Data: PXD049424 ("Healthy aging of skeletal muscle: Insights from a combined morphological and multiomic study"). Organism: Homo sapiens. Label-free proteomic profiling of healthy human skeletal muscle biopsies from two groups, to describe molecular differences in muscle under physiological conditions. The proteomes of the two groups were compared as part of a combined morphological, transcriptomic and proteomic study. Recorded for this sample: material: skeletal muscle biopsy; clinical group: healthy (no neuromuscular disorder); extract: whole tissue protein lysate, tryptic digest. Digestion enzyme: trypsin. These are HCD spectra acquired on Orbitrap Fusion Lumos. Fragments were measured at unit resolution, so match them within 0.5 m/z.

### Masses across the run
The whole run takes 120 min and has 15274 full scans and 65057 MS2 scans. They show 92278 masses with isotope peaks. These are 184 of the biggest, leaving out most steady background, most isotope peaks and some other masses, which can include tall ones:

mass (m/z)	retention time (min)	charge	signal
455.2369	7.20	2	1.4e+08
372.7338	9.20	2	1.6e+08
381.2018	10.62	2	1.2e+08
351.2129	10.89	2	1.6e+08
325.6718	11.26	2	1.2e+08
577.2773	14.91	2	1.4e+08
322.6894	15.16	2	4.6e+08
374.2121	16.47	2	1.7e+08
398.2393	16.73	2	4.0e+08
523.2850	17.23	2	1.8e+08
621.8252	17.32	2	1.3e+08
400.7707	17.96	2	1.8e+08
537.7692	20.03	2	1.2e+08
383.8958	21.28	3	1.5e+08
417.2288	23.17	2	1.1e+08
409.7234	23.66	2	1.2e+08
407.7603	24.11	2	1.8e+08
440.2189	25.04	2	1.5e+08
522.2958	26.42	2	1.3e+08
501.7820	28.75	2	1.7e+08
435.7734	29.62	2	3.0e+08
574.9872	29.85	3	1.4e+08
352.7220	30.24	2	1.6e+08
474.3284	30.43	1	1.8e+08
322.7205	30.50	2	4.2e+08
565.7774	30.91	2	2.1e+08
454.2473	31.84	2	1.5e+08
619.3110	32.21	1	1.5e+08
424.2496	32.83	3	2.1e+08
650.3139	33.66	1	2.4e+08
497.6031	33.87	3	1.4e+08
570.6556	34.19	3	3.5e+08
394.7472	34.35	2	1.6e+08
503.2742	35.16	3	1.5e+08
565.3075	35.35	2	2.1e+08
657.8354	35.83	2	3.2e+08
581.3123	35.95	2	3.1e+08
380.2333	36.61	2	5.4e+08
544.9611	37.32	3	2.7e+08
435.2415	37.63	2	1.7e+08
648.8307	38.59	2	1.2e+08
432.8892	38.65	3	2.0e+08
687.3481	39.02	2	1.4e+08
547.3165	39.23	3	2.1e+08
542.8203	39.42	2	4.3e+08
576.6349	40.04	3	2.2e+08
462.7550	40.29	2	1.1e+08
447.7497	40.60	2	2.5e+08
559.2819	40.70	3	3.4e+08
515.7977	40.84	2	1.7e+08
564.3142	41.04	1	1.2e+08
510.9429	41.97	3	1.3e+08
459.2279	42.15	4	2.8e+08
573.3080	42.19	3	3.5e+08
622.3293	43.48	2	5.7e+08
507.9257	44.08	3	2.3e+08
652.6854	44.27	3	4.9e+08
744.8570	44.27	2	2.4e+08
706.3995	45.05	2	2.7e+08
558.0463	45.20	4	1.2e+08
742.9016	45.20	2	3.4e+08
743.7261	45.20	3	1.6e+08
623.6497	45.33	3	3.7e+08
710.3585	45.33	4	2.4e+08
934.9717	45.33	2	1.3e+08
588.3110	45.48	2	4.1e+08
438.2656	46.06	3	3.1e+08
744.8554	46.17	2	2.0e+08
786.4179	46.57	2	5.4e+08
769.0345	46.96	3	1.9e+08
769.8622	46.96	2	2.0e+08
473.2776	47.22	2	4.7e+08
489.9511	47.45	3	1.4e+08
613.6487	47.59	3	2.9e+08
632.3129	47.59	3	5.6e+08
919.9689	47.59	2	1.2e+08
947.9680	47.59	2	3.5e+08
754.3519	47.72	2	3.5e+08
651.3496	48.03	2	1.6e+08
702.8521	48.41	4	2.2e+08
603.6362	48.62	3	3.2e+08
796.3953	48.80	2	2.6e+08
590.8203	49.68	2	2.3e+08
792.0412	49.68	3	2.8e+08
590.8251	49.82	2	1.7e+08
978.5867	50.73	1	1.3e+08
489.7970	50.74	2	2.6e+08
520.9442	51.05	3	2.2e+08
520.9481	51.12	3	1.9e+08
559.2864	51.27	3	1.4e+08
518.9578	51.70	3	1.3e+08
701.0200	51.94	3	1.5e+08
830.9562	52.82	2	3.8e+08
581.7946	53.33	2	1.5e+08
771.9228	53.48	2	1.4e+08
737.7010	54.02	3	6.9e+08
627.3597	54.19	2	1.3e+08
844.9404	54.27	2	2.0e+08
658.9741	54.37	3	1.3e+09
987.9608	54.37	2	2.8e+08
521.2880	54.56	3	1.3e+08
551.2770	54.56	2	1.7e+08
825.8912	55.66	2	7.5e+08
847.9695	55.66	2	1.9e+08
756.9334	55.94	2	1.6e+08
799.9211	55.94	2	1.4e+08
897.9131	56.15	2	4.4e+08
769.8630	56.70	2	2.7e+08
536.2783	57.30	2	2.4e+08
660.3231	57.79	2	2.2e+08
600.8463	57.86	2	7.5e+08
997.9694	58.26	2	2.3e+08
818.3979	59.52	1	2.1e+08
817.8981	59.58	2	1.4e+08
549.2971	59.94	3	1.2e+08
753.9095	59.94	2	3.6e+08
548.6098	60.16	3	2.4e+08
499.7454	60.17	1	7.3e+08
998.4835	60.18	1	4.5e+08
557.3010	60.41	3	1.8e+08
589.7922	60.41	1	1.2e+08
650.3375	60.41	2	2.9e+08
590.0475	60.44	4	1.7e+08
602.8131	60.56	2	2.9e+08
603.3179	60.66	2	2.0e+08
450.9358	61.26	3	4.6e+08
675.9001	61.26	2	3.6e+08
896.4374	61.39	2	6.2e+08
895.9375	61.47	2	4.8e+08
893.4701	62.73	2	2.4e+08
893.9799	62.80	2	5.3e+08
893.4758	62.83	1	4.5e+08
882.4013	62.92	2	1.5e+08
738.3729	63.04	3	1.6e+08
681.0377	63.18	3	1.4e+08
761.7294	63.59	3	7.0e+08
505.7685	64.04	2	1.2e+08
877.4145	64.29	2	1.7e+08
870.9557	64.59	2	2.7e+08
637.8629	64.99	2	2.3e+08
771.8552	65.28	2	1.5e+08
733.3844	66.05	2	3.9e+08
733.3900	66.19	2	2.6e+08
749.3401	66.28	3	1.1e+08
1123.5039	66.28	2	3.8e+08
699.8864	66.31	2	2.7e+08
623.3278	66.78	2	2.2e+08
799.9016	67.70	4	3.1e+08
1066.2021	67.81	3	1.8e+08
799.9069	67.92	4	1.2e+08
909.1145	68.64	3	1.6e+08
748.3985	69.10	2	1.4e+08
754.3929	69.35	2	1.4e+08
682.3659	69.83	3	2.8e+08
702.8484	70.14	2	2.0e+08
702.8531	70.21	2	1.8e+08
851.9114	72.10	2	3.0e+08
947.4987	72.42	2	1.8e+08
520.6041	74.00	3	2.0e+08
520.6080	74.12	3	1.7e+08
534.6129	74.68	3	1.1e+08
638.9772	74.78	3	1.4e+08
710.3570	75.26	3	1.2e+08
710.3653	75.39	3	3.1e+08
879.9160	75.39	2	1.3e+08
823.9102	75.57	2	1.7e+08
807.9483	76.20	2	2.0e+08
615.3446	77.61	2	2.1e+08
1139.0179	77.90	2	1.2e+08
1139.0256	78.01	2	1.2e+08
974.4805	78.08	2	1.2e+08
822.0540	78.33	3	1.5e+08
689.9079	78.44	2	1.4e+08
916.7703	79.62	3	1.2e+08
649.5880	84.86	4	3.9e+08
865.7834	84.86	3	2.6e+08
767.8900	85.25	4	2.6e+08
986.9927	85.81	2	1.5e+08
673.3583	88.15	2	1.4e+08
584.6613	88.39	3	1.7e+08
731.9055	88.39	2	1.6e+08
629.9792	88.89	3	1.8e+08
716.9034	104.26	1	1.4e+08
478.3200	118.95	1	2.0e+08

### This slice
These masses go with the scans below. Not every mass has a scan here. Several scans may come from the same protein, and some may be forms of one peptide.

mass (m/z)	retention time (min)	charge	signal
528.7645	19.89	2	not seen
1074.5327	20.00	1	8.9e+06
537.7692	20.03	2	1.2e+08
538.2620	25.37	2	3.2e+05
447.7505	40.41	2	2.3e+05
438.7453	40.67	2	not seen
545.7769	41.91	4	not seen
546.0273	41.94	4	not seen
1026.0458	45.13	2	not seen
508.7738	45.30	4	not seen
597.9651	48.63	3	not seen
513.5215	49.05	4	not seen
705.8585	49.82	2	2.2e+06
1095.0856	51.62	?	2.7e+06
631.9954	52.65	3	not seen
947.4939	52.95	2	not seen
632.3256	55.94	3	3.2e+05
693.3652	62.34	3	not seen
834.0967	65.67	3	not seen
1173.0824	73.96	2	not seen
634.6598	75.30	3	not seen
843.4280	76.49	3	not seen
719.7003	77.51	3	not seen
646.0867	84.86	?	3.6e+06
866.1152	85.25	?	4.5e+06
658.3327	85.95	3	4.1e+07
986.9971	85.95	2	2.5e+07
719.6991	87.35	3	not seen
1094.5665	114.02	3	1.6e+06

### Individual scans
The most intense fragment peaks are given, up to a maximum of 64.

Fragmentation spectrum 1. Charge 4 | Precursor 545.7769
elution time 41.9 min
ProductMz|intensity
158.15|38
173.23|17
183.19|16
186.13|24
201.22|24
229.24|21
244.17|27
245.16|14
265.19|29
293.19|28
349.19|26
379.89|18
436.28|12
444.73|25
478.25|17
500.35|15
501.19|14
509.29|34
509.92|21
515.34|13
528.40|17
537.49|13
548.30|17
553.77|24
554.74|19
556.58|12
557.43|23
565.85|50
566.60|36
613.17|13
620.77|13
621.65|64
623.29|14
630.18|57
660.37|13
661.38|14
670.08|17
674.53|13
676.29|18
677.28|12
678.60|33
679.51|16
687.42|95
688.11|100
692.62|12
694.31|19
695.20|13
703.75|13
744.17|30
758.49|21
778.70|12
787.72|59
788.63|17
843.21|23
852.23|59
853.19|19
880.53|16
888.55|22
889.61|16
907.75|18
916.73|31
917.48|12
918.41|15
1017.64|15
Peak identities: y5 = 674.53, y7 = 888.55, y8++ = 509.29, y9++ = 565.85, y10++ = 630.18, y11++ = 687.42, y12++ = 744.17, y14++ = 852.23, y15++ = 916.73, b2 = 186.13, b3 = 349.19, b4 = 478.25, b6 = 694.31, y2-NH3 = 244.17, y4-H2O = 528.40, b6-H2O = 676.29, a2 = 158.15, y13++ or y6 = 787.72, y8 or b17++ = 1017.64, y7 iso1 = 889.61
Peptide matches: {"NAYEESLDQLETLKRENK": "secure"}
Source protein: Myosin-2 (MYH2, Q9UKX2) (or a close relative)

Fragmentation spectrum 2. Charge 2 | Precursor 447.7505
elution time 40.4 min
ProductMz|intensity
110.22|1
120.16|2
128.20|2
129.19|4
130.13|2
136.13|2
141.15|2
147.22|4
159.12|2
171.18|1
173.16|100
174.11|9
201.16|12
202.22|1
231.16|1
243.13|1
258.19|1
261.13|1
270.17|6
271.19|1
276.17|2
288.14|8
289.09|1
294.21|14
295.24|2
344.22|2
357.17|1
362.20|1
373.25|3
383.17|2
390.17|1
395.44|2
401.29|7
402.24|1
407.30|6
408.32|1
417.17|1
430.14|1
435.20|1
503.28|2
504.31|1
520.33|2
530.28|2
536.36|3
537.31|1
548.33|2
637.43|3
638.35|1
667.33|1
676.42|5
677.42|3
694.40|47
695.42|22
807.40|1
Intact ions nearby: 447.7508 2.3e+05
Peak identities: y1 = 147.22, y2 = 294.21, y3 = 407.30, y4 = 536.36, y5 = 637.43, y6 = 694.40, b2 = 201.16, y1-H2O = 129.19, y6-H2O = 676.42, a2 = 173.16, immonium F = 120.16, y3 iso1 = 408.32, y4 iso1 = 537.31, y5 iso1 = 638.35, y6 iso1 = 695.42
Peptide matches: {"SLGTELFK": "secure"}
Source protein: Myosin-2 (MYH2, Q9UKX2)

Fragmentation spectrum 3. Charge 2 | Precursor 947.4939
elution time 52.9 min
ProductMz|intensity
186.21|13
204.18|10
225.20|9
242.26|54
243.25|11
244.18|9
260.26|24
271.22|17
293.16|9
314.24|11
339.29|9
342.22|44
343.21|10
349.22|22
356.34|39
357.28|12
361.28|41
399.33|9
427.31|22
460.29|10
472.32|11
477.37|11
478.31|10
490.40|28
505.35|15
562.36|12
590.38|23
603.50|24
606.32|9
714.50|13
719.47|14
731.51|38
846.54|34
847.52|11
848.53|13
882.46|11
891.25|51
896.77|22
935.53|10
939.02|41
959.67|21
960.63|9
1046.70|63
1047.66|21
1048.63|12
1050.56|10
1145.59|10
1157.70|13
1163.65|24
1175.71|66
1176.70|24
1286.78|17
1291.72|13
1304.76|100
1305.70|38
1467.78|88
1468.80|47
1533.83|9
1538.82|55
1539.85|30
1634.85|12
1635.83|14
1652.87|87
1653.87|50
Peak identities: y2 = 260.26, y3 = 361.28, y4 = 490.40, y5 = 603.50, y6 = 731.51, y7 = 846.54, y8 = 959.67, y9 = 1046.70, y10 = 1175.71, y11 = 1304.76, y12 = 1467.78, y13 = 1538.82, y14 = 1652.87, y15++ = 891.25, b2 = 242.26, b3 = 356.34, b4 = 427.31, b5 = 590.38, b6 = 719.47, b7 = 848.53, b8 = 935.53, b9 = 1048.63, b10 = 1163.65, b11 = 1291.72, b13 = 1533.83, b14 = 1634.85, y4-H2O = 472.32, y6-NH3 = 714.50, y10-H2O = 1157.70, y11-H2O = 1286.78, y14-NH3 = 1635.83, b2-NH3 = 225.20, b3-NH3 = 339.29, b10-H2O = 1145.59, a4 = 399.33, a5 = 562.36, b3 iso1 = 357.28, y7 iso1 = 847.52, y8 iso1 = 960.63, y9 iso1 = 1047.66, y10 iso1 = 1176.70, y11 iso1 = 1305.70, y12 iso1 = 1468.80, y13 iso1 = 1539.85, y14 iso1 = 1653.87
Peptide matches: {"IKNAYEESLDQLETLK": "secure"}
Source protein: Myosin-2 (MYH2, Q9UKX2) (or a close relative)

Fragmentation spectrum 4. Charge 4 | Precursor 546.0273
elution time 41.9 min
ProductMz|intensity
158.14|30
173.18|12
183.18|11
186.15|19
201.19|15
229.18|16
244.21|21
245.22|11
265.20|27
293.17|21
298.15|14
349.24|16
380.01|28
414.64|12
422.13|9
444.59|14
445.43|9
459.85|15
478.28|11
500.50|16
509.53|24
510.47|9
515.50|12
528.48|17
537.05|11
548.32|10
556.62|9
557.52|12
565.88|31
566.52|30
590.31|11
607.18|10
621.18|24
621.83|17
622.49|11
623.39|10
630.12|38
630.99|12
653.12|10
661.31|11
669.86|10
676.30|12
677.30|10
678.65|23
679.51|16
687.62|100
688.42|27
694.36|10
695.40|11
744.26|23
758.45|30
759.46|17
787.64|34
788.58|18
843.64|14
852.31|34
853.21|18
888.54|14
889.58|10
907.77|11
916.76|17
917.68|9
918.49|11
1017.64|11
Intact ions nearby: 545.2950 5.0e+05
Peak identities: y7 = 888.54, y8++ = 509.53, y9++ = 565.88, y10++ = 630.12, y11++ = 687.62, y12++ = 744.26, y14++ = 852.31, y15++ = 916.76, b2 = 186.15, b3 = 349.24, b4 = 478.28, b5 = 607.18, b6 = 694.36, y2-NH3 = 244.21, b5-NH3 = 590.31, b6-H2O = 676.30, a2 = 158.14, y6 or y13++ = 787.64, y8 or b17++ = 1017.64
Peptide matches: {"NAYEESLDQLETLKRENK at M+1": "probable"}
Source protein: Myosin-2 (MYH2, Q9UKX2) (or a close relative)

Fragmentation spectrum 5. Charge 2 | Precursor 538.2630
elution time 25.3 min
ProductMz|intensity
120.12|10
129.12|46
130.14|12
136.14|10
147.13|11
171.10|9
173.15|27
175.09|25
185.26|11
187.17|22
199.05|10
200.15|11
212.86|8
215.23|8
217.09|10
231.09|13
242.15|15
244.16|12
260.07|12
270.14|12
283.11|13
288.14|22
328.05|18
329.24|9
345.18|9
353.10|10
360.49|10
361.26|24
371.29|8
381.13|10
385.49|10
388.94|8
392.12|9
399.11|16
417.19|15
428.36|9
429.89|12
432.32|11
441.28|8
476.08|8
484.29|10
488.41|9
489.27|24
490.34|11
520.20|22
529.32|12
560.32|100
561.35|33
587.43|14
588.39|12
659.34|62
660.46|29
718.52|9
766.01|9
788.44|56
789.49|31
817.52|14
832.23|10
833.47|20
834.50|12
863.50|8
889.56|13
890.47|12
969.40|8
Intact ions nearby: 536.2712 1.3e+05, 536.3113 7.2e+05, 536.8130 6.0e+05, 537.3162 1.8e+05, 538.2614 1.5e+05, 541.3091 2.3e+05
Peak identities: y1 = 175.09, y2 = 361.26, y3 = 489.27, y4 = 560.32, y5 = 659.34, y6 = 788.44, y7 = 889.56, b2 = 187.17, b3 = 288.14, b4 = 417.19, b6 = 587.43, b3-H2O = 270.14, b4-H2O = 399.11, a3 = 260.07, p-H2O++ = 529.32, y3 iso1 = 490.34, y4 iso1 = 561.35, y5 iso1 = 660.46, y6 iso1 = 789.49
Peptide matches: {"AN[Deamidated]TEVAQWR": "secure"}
Source protein: Myosin-2 (MYH2, Q9UKX2)

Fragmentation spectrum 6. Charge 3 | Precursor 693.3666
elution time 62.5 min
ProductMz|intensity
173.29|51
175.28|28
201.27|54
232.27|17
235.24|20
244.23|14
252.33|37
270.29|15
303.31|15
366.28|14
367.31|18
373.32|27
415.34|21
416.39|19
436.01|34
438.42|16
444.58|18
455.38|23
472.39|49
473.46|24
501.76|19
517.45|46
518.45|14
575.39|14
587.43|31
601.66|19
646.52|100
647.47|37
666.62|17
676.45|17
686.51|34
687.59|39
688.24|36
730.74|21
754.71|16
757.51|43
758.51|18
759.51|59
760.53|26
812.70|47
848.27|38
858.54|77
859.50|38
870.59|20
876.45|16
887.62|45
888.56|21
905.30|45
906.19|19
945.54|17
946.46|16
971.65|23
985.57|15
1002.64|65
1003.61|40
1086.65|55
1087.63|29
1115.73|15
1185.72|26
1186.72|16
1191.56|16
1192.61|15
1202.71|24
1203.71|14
Peak identities: y1 = 175.28, y2 = 303.31, y3 = 416.39, y4 = 517.45, y5 = 646.52, y6 = 759.51, y7 = 887.62, y8 = 1002.64, y8++ = 501.76, y9 = 1115.73, y10 = 1202.71, y11++ = 666.62, y13++ = 812.70, y14++ = 848.27, y15++ = 905.30, b2 = 270.29, b4 = 455.38, b7 = 876.45, b10 = 1191.56, y7-NH3 = 870.59, y8-NH3 = 985.57, y10-NH3 = 1185.72, b3-H2O = 366.28, b3-NH3 = 367.31, b8-H2O = 945.54, b10-H2O++ = 587.43, y7++ or y11+++ = 444.58, p-H2O+++ = 687.59, y4 iso1 = 518.45, y5 iso1 = 647.47, y6 iso1 = 760.53, y8 iso1 = 1003.61, y10-NH3 iso1 = 1186.72, b10 iso1 = 1192.61, y10 iso1 = 1203.71
Peptide matches: {"[Formyl]-IKNAYEESLDQLETLKR": "favoured"}
Source protein: Myosin-2 (MYH2, Q9UKX2) (or a close relative), if the peptide is right

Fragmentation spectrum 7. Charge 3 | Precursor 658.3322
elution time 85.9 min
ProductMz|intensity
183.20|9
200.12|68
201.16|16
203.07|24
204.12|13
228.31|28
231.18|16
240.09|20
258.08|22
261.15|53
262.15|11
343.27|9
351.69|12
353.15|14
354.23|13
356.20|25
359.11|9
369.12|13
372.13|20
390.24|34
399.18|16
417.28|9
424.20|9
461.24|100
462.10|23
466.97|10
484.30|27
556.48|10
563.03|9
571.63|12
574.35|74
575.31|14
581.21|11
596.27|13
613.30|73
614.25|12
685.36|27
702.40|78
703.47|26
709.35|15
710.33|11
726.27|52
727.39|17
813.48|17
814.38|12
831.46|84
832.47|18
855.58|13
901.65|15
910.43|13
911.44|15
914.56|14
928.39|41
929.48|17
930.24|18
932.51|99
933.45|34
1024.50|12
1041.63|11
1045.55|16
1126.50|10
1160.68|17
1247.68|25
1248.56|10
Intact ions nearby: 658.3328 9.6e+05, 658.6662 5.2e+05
Peak identities: y2 = 204.12, y3 = 261.15, y4 = 390.24, y5 = 461.24, y5++ = 231.18, y6 = 574.35, y7 = 702.40, y7++ = 351.69, y8 = 831.46, y9 = 932.51, y9++ = 466.97, y10 = 1045.55, y11 = 1160.68, y12 = 1247.68, y17++ = 930.24, b2 = 228.31, b3 = 356.20, b4 = 484.30, b5 = 613.30, b6 = 726.27, b7 = 813.48, b8 = 928.39, b9 = 1041.63, y7-NH3 = 685.36, b5-NH3 = 596.27, b6-NH3 = 709.35, b8-H2O = 910.43, b8-NH3 = 911.44, b10-H2O++ = 563.03, a2 = 200.12, y5 iso1 = 462.10, y6 iso1 = 575.31, b5 iso1 = 614.25, y7 iso1 = 703.47, b6 iso1 = 727.39, y8 iso1 = 832.47, b8 iso1 = 929.48, y9 iso1 = 933.45, y12 iso1 = 1248.56
Peptide matches: {"NLQQEISDLTEQIAEGGK": "secure"}
Source protein: Myosin-2 (MYH2, Q9UKX2) (or a close relative)

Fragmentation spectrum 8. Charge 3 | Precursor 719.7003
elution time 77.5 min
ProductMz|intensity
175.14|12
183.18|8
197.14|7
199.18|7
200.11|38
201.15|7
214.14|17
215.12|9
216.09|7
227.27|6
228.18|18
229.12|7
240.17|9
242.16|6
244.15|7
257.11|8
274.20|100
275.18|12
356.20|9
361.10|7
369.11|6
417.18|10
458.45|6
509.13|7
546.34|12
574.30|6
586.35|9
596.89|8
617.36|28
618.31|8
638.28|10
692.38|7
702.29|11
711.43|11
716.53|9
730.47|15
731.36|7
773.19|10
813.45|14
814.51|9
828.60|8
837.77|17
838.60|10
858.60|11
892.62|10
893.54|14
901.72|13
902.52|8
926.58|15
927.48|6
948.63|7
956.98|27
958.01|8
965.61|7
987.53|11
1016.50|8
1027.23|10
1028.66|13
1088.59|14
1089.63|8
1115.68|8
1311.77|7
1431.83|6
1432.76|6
Against scan 7, the neutral mass is about 184.10 Da heavier. Shared peaks include scan 7's b2 and b3. Shifted by that mass: that scan's y12 to 1431.83 (y13 here).
Peak identities: y1 = 175.14, y4 = 417.18, y5 = 546.34, y6 = 617.36, y7 = 730.47, y8 = 858.60, y9 = 987.53, y10 = 1088.59, y13 = 1431.83, y13++ = 716.53, y14++ = 773.19, y15++ = 837.77, y16++ = 901.72, y17++ = 965.61, b2 = 228.18, b3 = 356.20, y15-H2O++ = 828.60, y16-H2O++ = 892.62, a2 = 200.11, a7 = 813.45, y6 iso1 = 618.31, y7 iso1 = 731.36, y10 iso1 = 1089.63, y13 iso1 = 1432.76
Peptide matches: {"NLQQEIS[Formyl]DLTEQIAEGGKR": "favoured", "NLQQEISDLT[Formyl]EQIAEGGKR": "outside chance"}
Source protein: Myosin-2 (MYH2, Q9UKX2) (or a close relative)

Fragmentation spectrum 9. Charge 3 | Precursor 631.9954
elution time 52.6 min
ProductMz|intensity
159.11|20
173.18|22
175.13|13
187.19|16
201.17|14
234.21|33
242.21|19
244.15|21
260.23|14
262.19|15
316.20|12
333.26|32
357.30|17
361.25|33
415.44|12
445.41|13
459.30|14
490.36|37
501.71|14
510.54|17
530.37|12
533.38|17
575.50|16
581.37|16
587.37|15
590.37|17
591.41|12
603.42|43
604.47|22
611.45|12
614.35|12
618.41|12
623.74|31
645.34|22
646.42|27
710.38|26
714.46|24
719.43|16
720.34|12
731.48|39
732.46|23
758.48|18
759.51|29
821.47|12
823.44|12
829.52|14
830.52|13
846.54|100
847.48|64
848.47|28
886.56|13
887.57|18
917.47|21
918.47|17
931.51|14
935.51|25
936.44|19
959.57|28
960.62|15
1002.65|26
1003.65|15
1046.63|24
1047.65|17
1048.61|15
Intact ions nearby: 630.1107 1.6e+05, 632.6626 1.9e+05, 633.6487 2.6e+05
Same neutral mass as scan 3, at another charge and at about the same time. The peaks in common include that scan's y2, y3, y4, y5, y6, y7, y8 and y9.
Peak identities: y2 = 260.23, y3 = 361.25, y4 = 490.36, y5 = 603.42, y6 = 731.48, y7 = 846.54, y8 = 959.57, y9 = 1046.63, b2 = 242.21, b5 = 590.37, b6 = 719.43, b8 = 935.51, b11++ = 646.42, y6-NH3 = 714.46, y7-NH3 = 829.52, b8-H2O = 917.47, b8-H2O++ = 459.30, y5 iso1 = 604.47, y6 iso1 = 732.46, y7 iso1 = 847.48, b8 iso1 = 936.44, y8 iso1 = 960.62, y9 iso1 = 1047.65
Peptide matches: {"IKNAYEESLDQLETLK": "secure"}
Source protein: Myosin-2 (MYH2, Q9UKX2) (or a close relative)

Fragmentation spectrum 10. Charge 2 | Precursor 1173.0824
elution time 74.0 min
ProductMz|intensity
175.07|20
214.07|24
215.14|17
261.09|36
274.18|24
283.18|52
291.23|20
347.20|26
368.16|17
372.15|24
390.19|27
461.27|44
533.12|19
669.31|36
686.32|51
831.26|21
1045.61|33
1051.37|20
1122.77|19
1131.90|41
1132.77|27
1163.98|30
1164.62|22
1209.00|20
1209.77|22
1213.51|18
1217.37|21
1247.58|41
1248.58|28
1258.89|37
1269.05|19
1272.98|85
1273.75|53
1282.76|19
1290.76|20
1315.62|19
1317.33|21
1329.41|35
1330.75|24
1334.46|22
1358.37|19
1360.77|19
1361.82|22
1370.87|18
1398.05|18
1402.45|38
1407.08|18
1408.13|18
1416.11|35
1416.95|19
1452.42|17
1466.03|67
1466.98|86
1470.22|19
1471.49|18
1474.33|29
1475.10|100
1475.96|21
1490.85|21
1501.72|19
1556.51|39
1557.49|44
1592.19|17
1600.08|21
Peak identities: y3 = 261.09, y4 = 390.19, y5 = 461.27, y10 = 1045.61, y12 = 1247.58, y13 = 1360.77, y19++ = 1051.37, b3 = 372.15, p-H2O++ = 1163.98, y12 iso1 = 1248.58
Peptide matches: {"ENKNLQQEISDLTEQIAEGGK at M+1": "outside chance", "ENKN[Deamidated]LQQEISDLTEQIAEGGK": "outside chance", "ENKNLQ[Deamidated]QEISDLTEQIAEGGK": "outside chance", "EN[Deamidated]KNLQQEISDLTEQIAEGGK": "outside chance"}
Source protein: Myosin-2 (MYH2, Q9UKX2) (or a close relative), if the peptide is right

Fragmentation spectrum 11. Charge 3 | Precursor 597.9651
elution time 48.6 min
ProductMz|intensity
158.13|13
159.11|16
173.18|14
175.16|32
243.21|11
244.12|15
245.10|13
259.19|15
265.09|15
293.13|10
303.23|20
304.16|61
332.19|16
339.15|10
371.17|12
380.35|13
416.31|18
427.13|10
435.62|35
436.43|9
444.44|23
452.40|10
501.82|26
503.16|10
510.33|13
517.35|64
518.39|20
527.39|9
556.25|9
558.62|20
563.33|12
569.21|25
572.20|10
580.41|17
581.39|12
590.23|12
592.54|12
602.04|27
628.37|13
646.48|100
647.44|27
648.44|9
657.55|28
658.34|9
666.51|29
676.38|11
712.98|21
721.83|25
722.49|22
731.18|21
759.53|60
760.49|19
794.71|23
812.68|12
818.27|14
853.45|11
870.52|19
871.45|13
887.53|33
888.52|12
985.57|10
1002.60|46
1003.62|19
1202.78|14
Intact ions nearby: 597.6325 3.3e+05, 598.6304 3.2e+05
Peak identities: y1 = 175.16, y2 = 303.23, y3 = 416.31, y4 = 517.35, y4++ = 259.19, y5 = 646.48, y6 = 759.53, y6++ = 380.35, y7 = 887.53, y8 = 1002.60, y8++ = 501.82, y9++ = 558.62, y10 = 1202.78, y10++ = 602.04, y11++ = 666.51, y12++ = 731.18, y13++ = 812.68, b3 = 332.19, b5 = 590.23, y1-NH3 = 158.13, y5-H2O = 628.37, y7-NH3 = 870.52, y8-NH3 = 985.57, y11-H2O++ = 657.55, b5-H2O = 572.20, a3 = 304.16, y7++ or b8-H2O++ = 444.44, y4 iso1 = 518.39, y5 iso1 = 647.44, y6 iso1 = 760.49, y7-NH3 iso1 = 871.45, y7 iso1 = 888.52, y8 iso1 = 1003.62
Peptide matches: {"N[Ammonia-loss]AYEESLDQLETLKR": "favoured"}
Source protein: Myosin-2 (MYH2, Q9UKX2) (or a close relative), if the peptide is right

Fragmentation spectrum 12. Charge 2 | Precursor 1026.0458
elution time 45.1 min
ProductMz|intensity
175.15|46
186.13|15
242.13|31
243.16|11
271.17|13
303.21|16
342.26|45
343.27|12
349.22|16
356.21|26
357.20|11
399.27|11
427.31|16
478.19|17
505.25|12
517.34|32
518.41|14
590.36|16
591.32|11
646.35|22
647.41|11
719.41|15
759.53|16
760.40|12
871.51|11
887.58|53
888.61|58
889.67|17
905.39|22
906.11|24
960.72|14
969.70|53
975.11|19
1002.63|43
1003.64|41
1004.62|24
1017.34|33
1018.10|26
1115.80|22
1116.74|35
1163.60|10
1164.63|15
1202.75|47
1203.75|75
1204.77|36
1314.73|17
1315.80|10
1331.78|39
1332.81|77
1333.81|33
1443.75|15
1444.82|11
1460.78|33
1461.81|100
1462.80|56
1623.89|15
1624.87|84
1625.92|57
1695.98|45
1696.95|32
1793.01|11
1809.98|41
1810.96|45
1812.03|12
Relative to scan 3, the neutral mass is about 157.10 Da heavier. Recurring here: scan 3's b2, b3, b4, b5, b6 and b10. Moved by the same mass: scan 3's y6 to 888.61 (y7 here), y7 to 1003.64 (y8 here), y8 to 1116.74 (y9 here), y9 to 1203.75 (y10 here), y10 to 1332.81 (y11 here).
Peak identities: y1 = 175.15, y2 = 303.21, y4 = 517.34, y5 = 646.35, y6 = 759.53, y7 = 888.61, y8 = 1003.64, y9 = 1116.74, y10 = 1203.75, y11 = 1332.81, y12 = 1461.81, y13 = 1624.87, y14 = 1695.98, y15 = 1809.98, y15++ = 905.39, y16++ = 969.70, b2 = 242.13, b3 = 356.21, b4 = 427.31, b5 = 590.36, b6 = 719.41, b10 = 1163.60, y7-NH3 = 871.51, y11-H2O = 1314.73, y12-H2O = 1443.75, y15-NH3 = 1793.01, y16-H2O++ = 960.72, a4 or y3-NH3 = 399.27, p-H2O++ = 1017.34, y4 iso1 = 518.41, y5 iso1 = 647.41, y7 iso1 = 889.67, y8 iso1 = 1004.62, y10 iso1 = 1204.77, y11 iso1 = 1333.81, y12 iso1 = 1462.80, y13 iso1 = 1625.92, y14 iso1 = 1696.95, y15 iso1 = 1810.96
Peptide matches: {"IKNAYEESLDQ[Deamidated]LETLKR": "uncertain", "IKNAYEESLDQLETLKR at M+1": "outside chance"}
Source protein: Myosin-2 (MYH2, Q9UKX2) (or a close relative)

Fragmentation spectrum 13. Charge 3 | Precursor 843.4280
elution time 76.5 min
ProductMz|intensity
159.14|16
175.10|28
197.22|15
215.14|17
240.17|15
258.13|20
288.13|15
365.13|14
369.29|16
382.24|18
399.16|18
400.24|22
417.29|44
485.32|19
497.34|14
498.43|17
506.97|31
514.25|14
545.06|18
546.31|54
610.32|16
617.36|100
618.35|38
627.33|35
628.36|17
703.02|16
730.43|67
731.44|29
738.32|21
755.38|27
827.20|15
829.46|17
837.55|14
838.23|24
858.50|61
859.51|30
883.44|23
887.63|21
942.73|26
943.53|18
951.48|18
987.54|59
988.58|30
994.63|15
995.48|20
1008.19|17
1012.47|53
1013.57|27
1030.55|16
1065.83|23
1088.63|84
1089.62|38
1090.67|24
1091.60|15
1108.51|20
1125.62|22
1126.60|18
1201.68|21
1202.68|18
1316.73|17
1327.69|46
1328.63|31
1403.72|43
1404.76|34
Peak identities: y1 = 175.10, y4 = 417.29, y5 = 546.31, y6 = 617.36, y7 = 730.43, y8 = 858.50, y9 = 987.54, y10 = 1088.63, y10++ = 545.06, y11 = 1201.68, y12 = 1316.73, y13 = 1403.72, y16++ = 887.63, y17++ = 951.48, y18++ = 1008.19, b3 = 400.24, b4 = 514.25, b5 = 627.33, b6 = 755.38, b7 = 883.44, b8 = 1012.47, b9 = 1125.62, b11 = 1327.69, b3-H2O = 382.24, b5-NH3 = 610.32, b6-NH3 = 738.32, b8-NH3 = 995.48, b9-NH3 = 1108.51, p-H2O+++ = 837.55, y6 iso1 = 618.35, b5 iso1 = 628.36, y7 iso1 = 731.44, y8 iso1 = 859.51, y9 iso1 = 988.58, b8 iso1 = 1013.57, y10 iso1 = 1089.62, b9 iso1 = 1126.60, y11 iso1 = 1202.68, b11 iso1 = 1328.63, y13 iso1 = 1404.76
Peptide matches: {"[Formyl]-ENKNLQQEISDLTEQIAEGGKR": "favoured"}
Source protein: Myosin-2 (MYH2, Q9UKX2) (or a close relative), if the peptide is right

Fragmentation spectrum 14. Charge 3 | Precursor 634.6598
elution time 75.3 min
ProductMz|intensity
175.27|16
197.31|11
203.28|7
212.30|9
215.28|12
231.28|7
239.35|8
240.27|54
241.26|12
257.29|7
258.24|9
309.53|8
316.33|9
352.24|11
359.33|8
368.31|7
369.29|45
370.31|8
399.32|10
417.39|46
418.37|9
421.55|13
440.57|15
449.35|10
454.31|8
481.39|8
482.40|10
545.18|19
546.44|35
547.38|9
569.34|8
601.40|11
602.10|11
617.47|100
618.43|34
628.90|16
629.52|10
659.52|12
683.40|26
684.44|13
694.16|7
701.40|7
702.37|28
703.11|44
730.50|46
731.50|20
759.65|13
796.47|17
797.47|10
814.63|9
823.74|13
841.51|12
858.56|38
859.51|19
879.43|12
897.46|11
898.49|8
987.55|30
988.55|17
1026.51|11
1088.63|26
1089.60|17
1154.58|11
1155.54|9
Peak identities: y1 = 175.27, y4 = 417.39, y5 = 546.44, y6 = 617.47, y7 = 730.50, y8 = 858.56, y9 = 987.55, y10 = 1088.63, y10++ = 545.18, y11++ = 601.40, y13++ = 702.37, y15++ = 823.74, b2 = 257.29, b6 = 701.40, y4-H2O = 399.32, y8-NH3 = 841.51, b2-H2O = 239.35, b2-NH3 = 240.27, b3-H2O = 368.31, b3-NH3 = 369.29, b4-H2O = 481.39, b4-NH3 = 482.40, b5-NH3 = 569.34, b6-H2O = 683.40, b7-H2O = 796.47, b8-H2O++ = 449.35, b7 or y15-H2O++ = 814.63, p-H2O+++ = 628.90, b3-NH3 iso1 = 370.31, y4 iso1 = 418.37, y5 iso1 = 547.38, y6 iso1 = 618.43, b6-H2O iso1 = 684.44, y7 iso1 = 731.50, y8 iso1 = 859.51, y9 iso1 = 988.55, y10 iso1 = 1089.60
Peptide matches: {"QQEISDLTEQIAEGGKR": "secure"}
Source protein: Myosin-2 (MYH2, Q9UKX2) (or a close relative)

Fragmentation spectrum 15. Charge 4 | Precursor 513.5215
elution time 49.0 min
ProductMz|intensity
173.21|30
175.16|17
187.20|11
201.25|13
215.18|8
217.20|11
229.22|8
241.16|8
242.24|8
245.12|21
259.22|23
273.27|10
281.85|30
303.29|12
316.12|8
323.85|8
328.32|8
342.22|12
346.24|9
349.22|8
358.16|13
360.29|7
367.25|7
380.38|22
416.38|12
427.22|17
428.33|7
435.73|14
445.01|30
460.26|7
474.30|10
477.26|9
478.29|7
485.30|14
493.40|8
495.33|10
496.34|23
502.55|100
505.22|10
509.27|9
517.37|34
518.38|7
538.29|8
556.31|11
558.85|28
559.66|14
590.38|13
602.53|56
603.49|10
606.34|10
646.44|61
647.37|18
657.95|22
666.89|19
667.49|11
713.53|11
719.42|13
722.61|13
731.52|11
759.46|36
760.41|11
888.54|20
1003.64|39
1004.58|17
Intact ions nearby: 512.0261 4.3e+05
Compared with scan 3, this peptide measures about 157.08 Da heavier. The peaks in common include scan 3's b2, b4, b5 and b6. Shifted by that mass: that scan's y6 to 888.54 (y7 here), y7 to 1003.64 (y8 here).
Peak identities: y1 = 175.16, y2 = 303.29, y3 = 416.38, y4 = 517.37, y4++ = 259.22, y5 = 646.44, y5++ = 323.85, y6 = 759.46, y6++ = 380.38, y7 = 888.54, y8 = 1003.64, y8++ = 502.55, y9++ = 558.85, y10++ = 602.53, y11++ = 666.89, y12++ = 731.52, b2 = 242.24, b4 = 427.22, b5 = 590.38, b6 = 719.42, b6++ = 360.29, y8-H2O++ = 493.40, a3 = 328.32, y7++ or y11+++ = 445.01, p-H2O++++ = 509.27, y4 iso1 = 518.38, y5 iso1 = 647.37, y6 iso1 = 760.41, y8 iso1 = 1004.58
Peptide matches: {"IKNAYEESLDQ[Deamidated]LETLKR": "probable"}
Source protein: Myosin-2 (MYH2, Q9UKX2) (or a close relative)

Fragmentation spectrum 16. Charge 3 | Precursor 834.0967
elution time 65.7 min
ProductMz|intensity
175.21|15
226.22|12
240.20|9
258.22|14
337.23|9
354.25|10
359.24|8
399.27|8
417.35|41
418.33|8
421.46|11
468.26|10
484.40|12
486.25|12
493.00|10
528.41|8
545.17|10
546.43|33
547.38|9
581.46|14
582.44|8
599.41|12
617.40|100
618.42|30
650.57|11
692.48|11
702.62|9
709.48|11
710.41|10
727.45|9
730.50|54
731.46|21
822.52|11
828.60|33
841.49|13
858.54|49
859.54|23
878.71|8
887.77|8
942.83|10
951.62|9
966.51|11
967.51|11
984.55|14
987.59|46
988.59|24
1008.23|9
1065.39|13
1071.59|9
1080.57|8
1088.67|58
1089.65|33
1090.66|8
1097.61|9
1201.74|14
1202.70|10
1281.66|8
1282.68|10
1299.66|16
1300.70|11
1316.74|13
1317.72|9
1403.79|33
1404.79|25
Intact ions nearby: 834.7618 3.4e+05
Relative to scan 14, this peptide measures about 598.31 Da heavier. The peaks in common include that scan's y4, y5, y6, y7, y8, y9, y10 and y13++. Shifted by that mass: that scan's b6 to 1299.66 (b11 here).
Peak identities: y1 = 175.21, y4 = 417.35, y5 = 546.43, y6 = 617.40, y7 = 730.50, y8 = 858.54, y9 = 987.59, y10 = 1088.67, y11 = 1201.74, y12 = 1316.74, y13 = 1403.79, y13++ = 702.62, y16++ = 887.77, y17++ = 951.62, y18++ = 1008.23, y19++ = 1065.39, b4 = 486.25, b5 = 599.41, b6 = 727.45, b8 = 984.55, b8++ = 493.00, b9 = 1097.61, b11 = 1299.66, b11++ = 650.57, y4-H2O = 399.27, y8-NH3 = 841.49, y16-H2O++ = 878.71, b2-H2O = 226.22, b3-H2O = 354.25, b4-H2O = 468.26, b5-H2O = 581.46, b6-H2O = 709.48, b8-H2O = 966.51, b8-NH3 = 967.51, b9-NH3 = 1080.57, b11-H2O = 1281.66, b11-NH3 = 1282.68, b16++ or y17-H2O++ = 942.83, y4 iso1 = 418.33, y5 iso1 = 547.38, y6 iso1 = 618.42, y7 iso1 = 731.46, y8 iso1 = 859.54, y9 iso1 = 988.59, y10 iso1 = 1089.65, y11 iso1 = 1202.70, b11 iso1 = 1300.70, y12 iso1 = 1317.72, y13 iso1 = 1404.79
Peptide matches: {"ENKNLQQEISDLTEQIAEGGKR": "secure"}
Source protein: Myosin-2 (MYH2, Q9UKX2) (or a close relative)

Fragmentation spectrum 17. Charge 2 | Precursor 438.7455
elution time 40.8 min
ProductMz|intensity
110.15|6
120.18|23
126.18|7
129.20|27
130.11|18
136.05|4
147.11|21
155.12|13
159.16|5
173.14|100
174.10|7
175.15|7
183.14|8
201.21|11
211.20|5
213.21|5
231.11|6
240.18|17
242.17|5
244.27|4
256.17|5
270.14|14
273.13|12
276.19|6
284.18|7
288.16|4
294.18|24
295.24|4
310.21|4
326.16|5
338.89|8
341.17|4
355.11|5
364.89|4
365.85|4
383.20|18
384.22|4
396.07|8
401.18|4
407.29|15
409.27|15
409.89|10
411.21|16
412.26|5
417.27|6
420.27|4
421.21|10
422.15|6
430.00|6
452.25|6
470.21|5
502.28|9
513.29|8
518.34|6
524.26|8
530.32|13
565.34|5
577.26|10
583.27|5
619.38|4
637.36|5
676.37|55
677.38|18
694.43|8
Against scan 2, this peptide measures about 18.01 Da lighter. Shared peaks include that scan's y1, y2, y3, y5 and y6. Moved by the same mass: that scan's b2 to 183.14.
Peak identities: y1 = 147.11, y2 = 294.18, y3 = 407.29, y5 = 637.36, y6 = 694.43, b2 = 183.14, b3 = 240.18, b4 = 341.17, b5 = 470.21, b6 = 583.27, y1-H2O = 129.20, y2-H2O = 276.19, y4-H2O = 518.34, y5-H2O = 619.38, y6-H2O = 676.37, b5-H2O = 452.25, b6-H2O = 565.34, a2 = 155.12, immonium F = 120.18, y6-H2O iso1 = 677.38
Peptide matches: {"S[Dehydrated]LGTELFK": "uncertain", "SLGTE[Dehydrated]LFK": "outside chance", "SLGT[Dehydrated]ELFK": "outside chance"}
Source protein: Myosin-2 (MYH2, Q9UKX2), if the peptide is right

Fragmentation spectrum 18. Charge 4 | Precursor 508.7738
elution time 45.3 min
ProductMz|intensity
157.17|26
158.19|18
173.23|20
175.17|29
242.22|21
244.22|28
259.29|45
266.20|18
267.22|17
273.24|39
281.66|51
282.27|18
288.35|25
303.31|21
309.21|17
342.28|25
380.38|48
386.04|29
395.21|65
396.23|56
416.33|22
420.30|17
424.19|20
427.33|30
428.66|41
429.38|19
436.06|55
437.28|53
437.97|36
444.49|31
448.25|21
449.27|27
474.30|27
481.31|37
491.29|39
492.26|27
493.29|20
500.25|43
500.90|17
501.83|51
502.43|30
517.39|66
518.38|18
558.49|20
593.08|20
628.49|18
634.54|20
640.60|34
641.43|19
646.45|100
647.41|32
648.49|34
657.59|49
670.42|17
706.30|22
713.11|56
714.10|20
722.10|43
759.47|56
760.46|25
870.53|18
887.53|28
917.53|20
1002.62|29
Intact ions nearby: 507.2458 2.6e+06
Compared with scan 15, the neutral mass is about 18.99 Da lighter. The peaks in common include scan 15's y2, y3, y4, y4++, y5, y6, y6++ and y9++. Moved by the same mass, divided by the ion's charge: scan 15's y10++ to 593.08, y11++ to 657.59, y12++ to 722.10.
Peak identities: y1 = 175.17, y2 = 303.31, y3 = 416.33, y4 = 517.39, y4++ = 259.29, y5 = 646.45, y6 = 759.47, y6++ = 380.38, y7 = 887.53, y7++ = 444.49, y8 = 1002.62, y8++ = 501.83, y9++ = 558.49, y10++ = 593.08, y11++ = 657.59, y12++ = 722.10, y16+++ = 640.60, b2 = 242.22, b4 = 427.33, b8 = 917.53, y1-H2O = 157.17, y7-NH3 = 870.53, b11-H2O++ or y5-H2O = 628.49, y4 iso1 = 518.38, y5 iso1 = 647.41, y6 iso1 = 760.46
Peptide matches: {"IKNAYEES[Dehydrated]LDQLETLKR": "favoured", "IKNAYEE[Dehydrated]SLDQLETLKR": "outside chance"}
Source protein: Myosin-2 (MYH2, Q9UKX2) (or a close relative)

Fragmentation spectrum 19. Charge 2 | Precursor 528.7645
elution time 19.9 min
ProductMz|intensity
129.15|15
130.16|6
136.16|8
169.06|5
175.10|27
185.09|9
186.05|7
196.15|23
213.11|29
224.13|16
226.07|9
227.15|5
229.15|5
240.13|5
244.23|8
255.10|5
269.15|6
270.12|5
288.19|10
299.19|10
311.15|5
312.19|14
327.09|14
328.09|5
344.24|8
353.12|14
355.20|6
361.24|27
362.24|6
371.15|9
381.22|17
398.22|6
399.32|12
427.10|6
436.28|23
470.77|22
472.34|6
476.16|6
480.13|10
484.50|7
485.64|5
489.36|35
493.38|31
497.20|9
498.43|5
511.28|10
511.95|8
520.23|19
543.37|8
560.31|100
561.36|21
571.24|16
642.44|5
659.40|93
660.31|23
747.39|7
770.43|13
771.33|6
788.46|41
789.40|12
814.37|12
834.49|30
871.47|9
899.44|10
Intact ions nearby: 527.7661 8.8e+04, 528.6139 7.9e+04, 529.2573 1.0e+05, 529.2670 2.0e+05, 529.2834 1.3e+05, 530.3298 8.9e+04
Compared with scan 5, this peptide measures about 19.00 Da lighter. The peaks in common include that scan's y1, y2, y3, y4, y5 and y6. Shifted by that mass: that scan's b3 to 269.15, b4 to 398.22.
Peak identities: y1 = 175.10, y2 = 361.24, y3 = 489.36, y4 = 560.31, y5 = 659.40, y6 = 788.46, y7 = 871.47, y7++ = 436.28, y8++ = 493.38, b3 = 269.15, b4 = 398.22, b5 = 497.20, y2-NH3 = 344.24, y3-NH3 = 472.34, y5-NH3 = 642.44, y6-H2O = 770.43, b2-NH3 = 169.06, b4-NH3 = 381.22, y2 iso1 = 362.24, y4 iso1 = 561.36, y5 iso1 = 660.31, y6 iso1 = 789.40
Peptide matches: {"ANT[Dehydrated]EVAQWR": "uncertain", "ANTE[Dehydrated]VAQWR": "outside chance"}
Source protein: Myosin-2 (MYH2, Q9UKX2)

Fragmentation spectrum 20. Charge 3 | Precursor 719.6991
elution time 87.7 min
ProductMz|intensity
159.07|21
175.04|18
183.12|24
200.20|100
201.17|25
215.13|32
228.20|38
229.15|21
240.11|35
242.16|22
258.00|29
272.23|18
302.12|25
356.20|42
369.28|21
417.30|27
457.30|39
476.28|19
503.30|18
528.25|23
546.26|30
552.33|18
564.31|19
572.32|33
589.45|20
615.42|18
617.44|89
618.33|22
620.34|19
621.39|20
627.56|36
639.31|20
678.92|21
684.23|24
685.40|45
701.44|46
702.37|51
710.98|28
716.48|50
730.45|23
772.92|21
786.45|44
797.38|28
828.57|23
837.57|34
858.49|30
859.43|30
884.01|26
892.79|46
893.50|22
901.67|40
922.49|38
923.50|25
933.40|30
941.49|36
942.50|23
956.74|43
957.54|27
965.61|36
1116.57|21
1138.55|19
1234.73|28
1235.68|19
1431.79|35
Against scan 7, the neutral mass is about 184.10 Da heavier. The peaks in common include scan 7's b2 and b3. Moved by the same mass: that scan's y9 to 1116.57 (y10 here), y12 to 1431.79 (y13 here).
Peak identities: y1 = 175.04, y4 = 417.30, y5 = 546.26, y6 = 617.44, y7 = 730.45, y8 = 858.49, y10 = 1116.57, y11++ = 615.42, y13 = 1431.79, y13++ = 716.48, y14++ = 772.92, y15++ = 837.57, y16++ = 901.67, y17++ = 965.61, b2 = 228.20, b3 = 356.20, y5-H2O = 528.25, y15-H2O++ = 828.57, b14-H2O++ = 797.38, a2 = 200.20, y6 iso1 = 618.33
Peptide matches: {"NLQQEISDLT[Formyl]EQIAEGGKR": "probable"}
Source protein: Myosin-2 (MYH2, Q9UKX2) (or a close relative)

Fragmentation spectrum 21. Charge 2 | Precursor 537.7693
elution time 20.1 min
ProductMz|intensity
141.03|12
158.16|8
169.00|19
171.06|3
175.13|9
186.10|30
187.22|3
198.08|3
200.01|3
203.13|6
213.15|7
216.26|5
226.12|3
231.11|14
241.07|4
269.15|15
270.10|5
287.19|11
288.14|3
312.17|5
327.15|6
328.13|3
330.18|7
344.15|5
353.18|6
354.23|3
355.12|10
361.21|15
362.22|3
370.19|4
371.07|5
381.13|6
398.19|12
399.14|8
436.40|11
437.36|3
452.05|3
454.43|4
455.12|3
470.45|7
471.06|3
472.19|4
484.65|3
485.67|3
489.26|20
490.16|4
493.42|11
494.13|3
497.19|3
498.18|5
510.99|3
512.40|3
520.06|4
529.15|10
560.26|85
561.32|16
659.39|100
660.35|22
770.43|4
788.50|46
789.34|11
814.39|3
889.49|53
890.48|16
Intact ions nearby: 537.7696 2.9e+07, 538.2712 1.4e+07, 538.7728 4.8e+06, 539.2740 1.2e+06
Compared with scan 5, this peptide measures about 0.99 Da lighter. Recurring here: scan 5's y1, y2, y3, y4, y5, y6 and y7.
Peak identities: y1 = 175.13, y2 = 361.21, y3 = 489.26, y4 = 560.26, y5 = 659.39, y5++ = 330.18, y6 = 788.50, y7 = 889.49, b2 = 186.10, b3 = 287.19, y2-NH3 = 344.15, y6-H2O = 770.43, y7-H2O++ = 436.40, y8-H2O++ = 493.42, b2-NH3 = 169.00, b3-H2O = 269.15, b4-H2O = 398.19, b5-H2O = 497.19, b5-NH3 = 498.18, y2 iso1 = 362.22, y3 iso1 = 490.16, y4 iso1 = 561.32, y5 iso1 = 660.35, y6 iso1 = 789.34, y7 iso1 = 890.48
Peptide matches: {"ANTEVAQWR": "secure"}
Source protein: Myosin-2 (MYH2, Q9UKX2)

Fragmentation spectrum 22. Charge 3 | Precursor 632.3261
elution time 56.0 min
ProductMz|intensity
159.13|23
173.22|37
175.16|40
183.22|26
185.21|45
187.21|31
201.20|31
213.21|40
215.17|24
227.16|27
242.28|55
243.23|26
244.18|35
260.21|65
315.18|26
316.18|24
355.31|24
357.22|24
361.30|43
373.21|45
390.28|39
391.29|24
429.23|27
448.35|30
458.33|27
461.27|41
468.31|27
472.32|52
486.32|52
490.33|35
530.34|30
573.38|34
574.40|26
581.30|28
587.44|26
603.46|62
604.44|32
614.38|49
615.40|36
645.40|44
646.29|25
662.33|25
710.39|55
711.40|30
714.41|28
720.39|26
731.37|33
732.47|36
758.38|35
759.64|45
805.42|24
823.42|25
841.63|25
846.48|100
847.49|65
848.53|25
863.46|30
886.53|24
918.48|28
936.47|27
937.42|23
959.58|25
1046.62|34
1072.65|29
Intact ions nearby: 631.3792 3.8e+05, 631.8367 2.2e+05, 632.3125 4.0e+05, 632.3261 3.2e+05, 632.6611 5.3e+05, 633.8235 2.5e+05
Against scan 3, this peptide measures about 0.98 Da heavier. The peaks in common include scan 3's y2, y3, y4, y5, y6, y7, y8 and y9.
Peak identities: y2 = 260.21, y3 = 361.30, y4 = 490.33, y5 = 603.46, y6 = 731.37, y7 = 846.48, y8 = 959.58, y9 = 1046.62, b3 = 357.22, b6 = 720.39, b8 = 936.47, y6-NH3 = 714.41, b5-H2O = 573.38, b8-H2O = 918.48, b2 or y2-H2O = 242.28, y5 iso1 = 604.44, y7 iso1 = 847.49
Peptide matches: {"IKN[Deamidated]AYEESLDQLETLK": "probable"}
Source protein: Myosin-2 (MYH2, Q9UKX2) (or a close relative)

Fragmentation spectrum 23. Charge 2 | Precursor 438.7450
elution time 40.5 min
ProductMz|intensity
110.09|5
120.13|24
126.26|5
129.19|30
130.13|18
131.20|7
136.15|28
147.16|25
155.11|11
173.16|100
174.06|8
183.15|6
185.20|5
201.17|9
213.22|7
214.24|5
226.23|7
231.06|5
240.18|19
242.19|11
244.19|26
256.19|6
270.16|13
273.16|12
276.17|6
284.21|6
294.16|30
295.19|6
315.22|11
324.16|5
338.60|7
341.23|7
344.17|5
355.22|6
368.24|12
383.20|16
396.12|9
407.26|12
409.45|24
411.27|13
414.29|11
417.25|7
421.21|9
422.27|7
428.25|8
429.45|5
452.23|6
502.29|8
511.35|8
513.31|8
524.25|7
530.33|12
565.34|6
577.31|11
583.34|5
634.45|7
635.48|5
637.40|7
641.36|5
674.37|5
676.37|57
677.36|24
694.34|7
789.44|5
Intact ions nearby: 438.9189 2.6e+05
Compared with scan 2, this peptide measures about 18.01 Da lighter. Recurring here: that scan's y1, y2, y3, y5 and y6. Moved by the same mass: scan 2's b2 to 183.15.
Peak identities: y1 = 147.16, y2 = 294.16, y3 = 407.26, y5 = 637.40, y6 = 694.34, b2 = 183.15, b3 = 240.18, b4 = 341.23, b6 = 583.34, y1-H2O = 129.19, y2-H2O = 276.17, y6-H2O = 676.37, y7-H2O = 789.44, b5-H2O = 452.23, b6-H2O = 565.34, a2 = 155.11, immonium F = 120.13, y6-H2O iso1 = 677.36
Peptide matches: {"S[Dehydrated]LGTELFK": "favoured"}
Source protein: Myosin-2 (MYH2, Q9UKX2), if the peptide is right

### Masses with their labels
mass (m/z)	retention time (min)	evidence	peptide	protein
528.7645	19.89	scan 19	ANT[Dehydrated]EVAQWR (site uncertain)	MYH2
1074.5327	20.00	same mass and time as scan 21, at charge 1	ANTEVAQWR	MYH2
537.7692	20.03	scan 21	ANTEVAQWR	MYH2
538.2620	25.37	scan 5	AN[Deamidated]TEVAQWR	MYH2
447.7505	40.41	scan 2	SLGTELFK	MYH2
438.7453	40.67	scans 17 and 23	S[Dehydrated]LGTELFK (uncertain)	MYH2, if the peptide is right
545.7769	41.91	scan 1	NAYEESLDQLETLKRENK	MYH2 (or a close relative)
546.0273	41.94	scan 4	NAYEESLDQLETLKRENK at M+1	MYH2 (or a close relative)
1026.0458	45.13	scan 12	IKNAYEESLDQ[Deamidated]LETLKR (uncertain)	MYH2 (or a close relative)
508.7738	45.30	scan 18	IKNAYEES[Dehydrated]LDQLETLKR (site uncertain)	MYH2 (or a close relative)
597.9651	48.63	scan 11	N[Ammonia-loss]AYEESLDQLETLKR (uncertain)	MYH2 (or a close relative), if the peptide is right
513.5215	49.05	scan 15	IKNAYEESLDQ[Deamidated]LETLKR	MYH2 (or a close relative)
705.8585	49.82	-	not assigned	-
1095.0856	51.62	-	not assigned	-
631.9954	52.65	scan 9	IKNAYEESLDQLETLK	MYH2 (or a close relative)
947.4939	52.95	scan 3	IKNAYEESLDQLETLK	MYH2 (or a close relative)
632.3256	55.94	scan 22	IKN[Deamidated]AYEESLDQLETLK	MYH2 (or a close relative)
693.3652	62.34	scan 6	[Formyl]-IKNAYEESLDQLETLKR (uncertain)	MYH2 (or a close relative), if the peptide is right
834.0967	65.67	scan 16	ENKNLQQEISDLTEQIAEGGKR	MYH2 (or a close relative)
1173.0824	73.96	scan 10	ENKNLQQEISDLTEQIAEGGK at M+1 (only a guess)	MYH2 (or a close relative), if the peptide is right
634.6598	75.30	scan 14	QQEISDLTEQIAEGGKR	MYH2 (or a close relative)
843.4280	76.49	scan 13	[Formyl]-ENKNLQQEISDLTEQIAEGGKR (uncertain)	MYH2 (or a close relative), if the peptide is right
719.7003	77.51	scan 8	NLQQEIS[Formyl]DLTEQIAEGGKR (site uncertain)	MYH2 (or a close relative)
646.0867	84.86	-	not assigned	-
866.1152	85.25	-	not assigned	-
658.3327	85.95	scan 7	NLQQEISDLTEQIAEGGK	MYH2 (or a close relative)
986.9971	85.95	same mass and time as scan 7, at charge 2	NLQQEISDLTEQIAEGGK	MYH2 (or a close relative)
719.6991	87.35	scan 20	NLQQEISDLT[Formyl]EQIAEGGKR	MYH2 (or a close relative)
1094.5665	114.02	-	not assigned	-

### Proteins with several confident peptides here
- Scans 1, 2, 3, 4, 5, 7, 8, 9, 12, 14, 15, 16, 18, 19, 20, 21 and 22: 9 peptides of Myosin-2 (MYH2, Q9UKX2). These scans cover residues 1370-1378 and 1482-1528 of its 1941 residues. 7 of the peptides could also come from a close relative. Scans 6, 10, 11, 13, 17 and 23 may belong here too.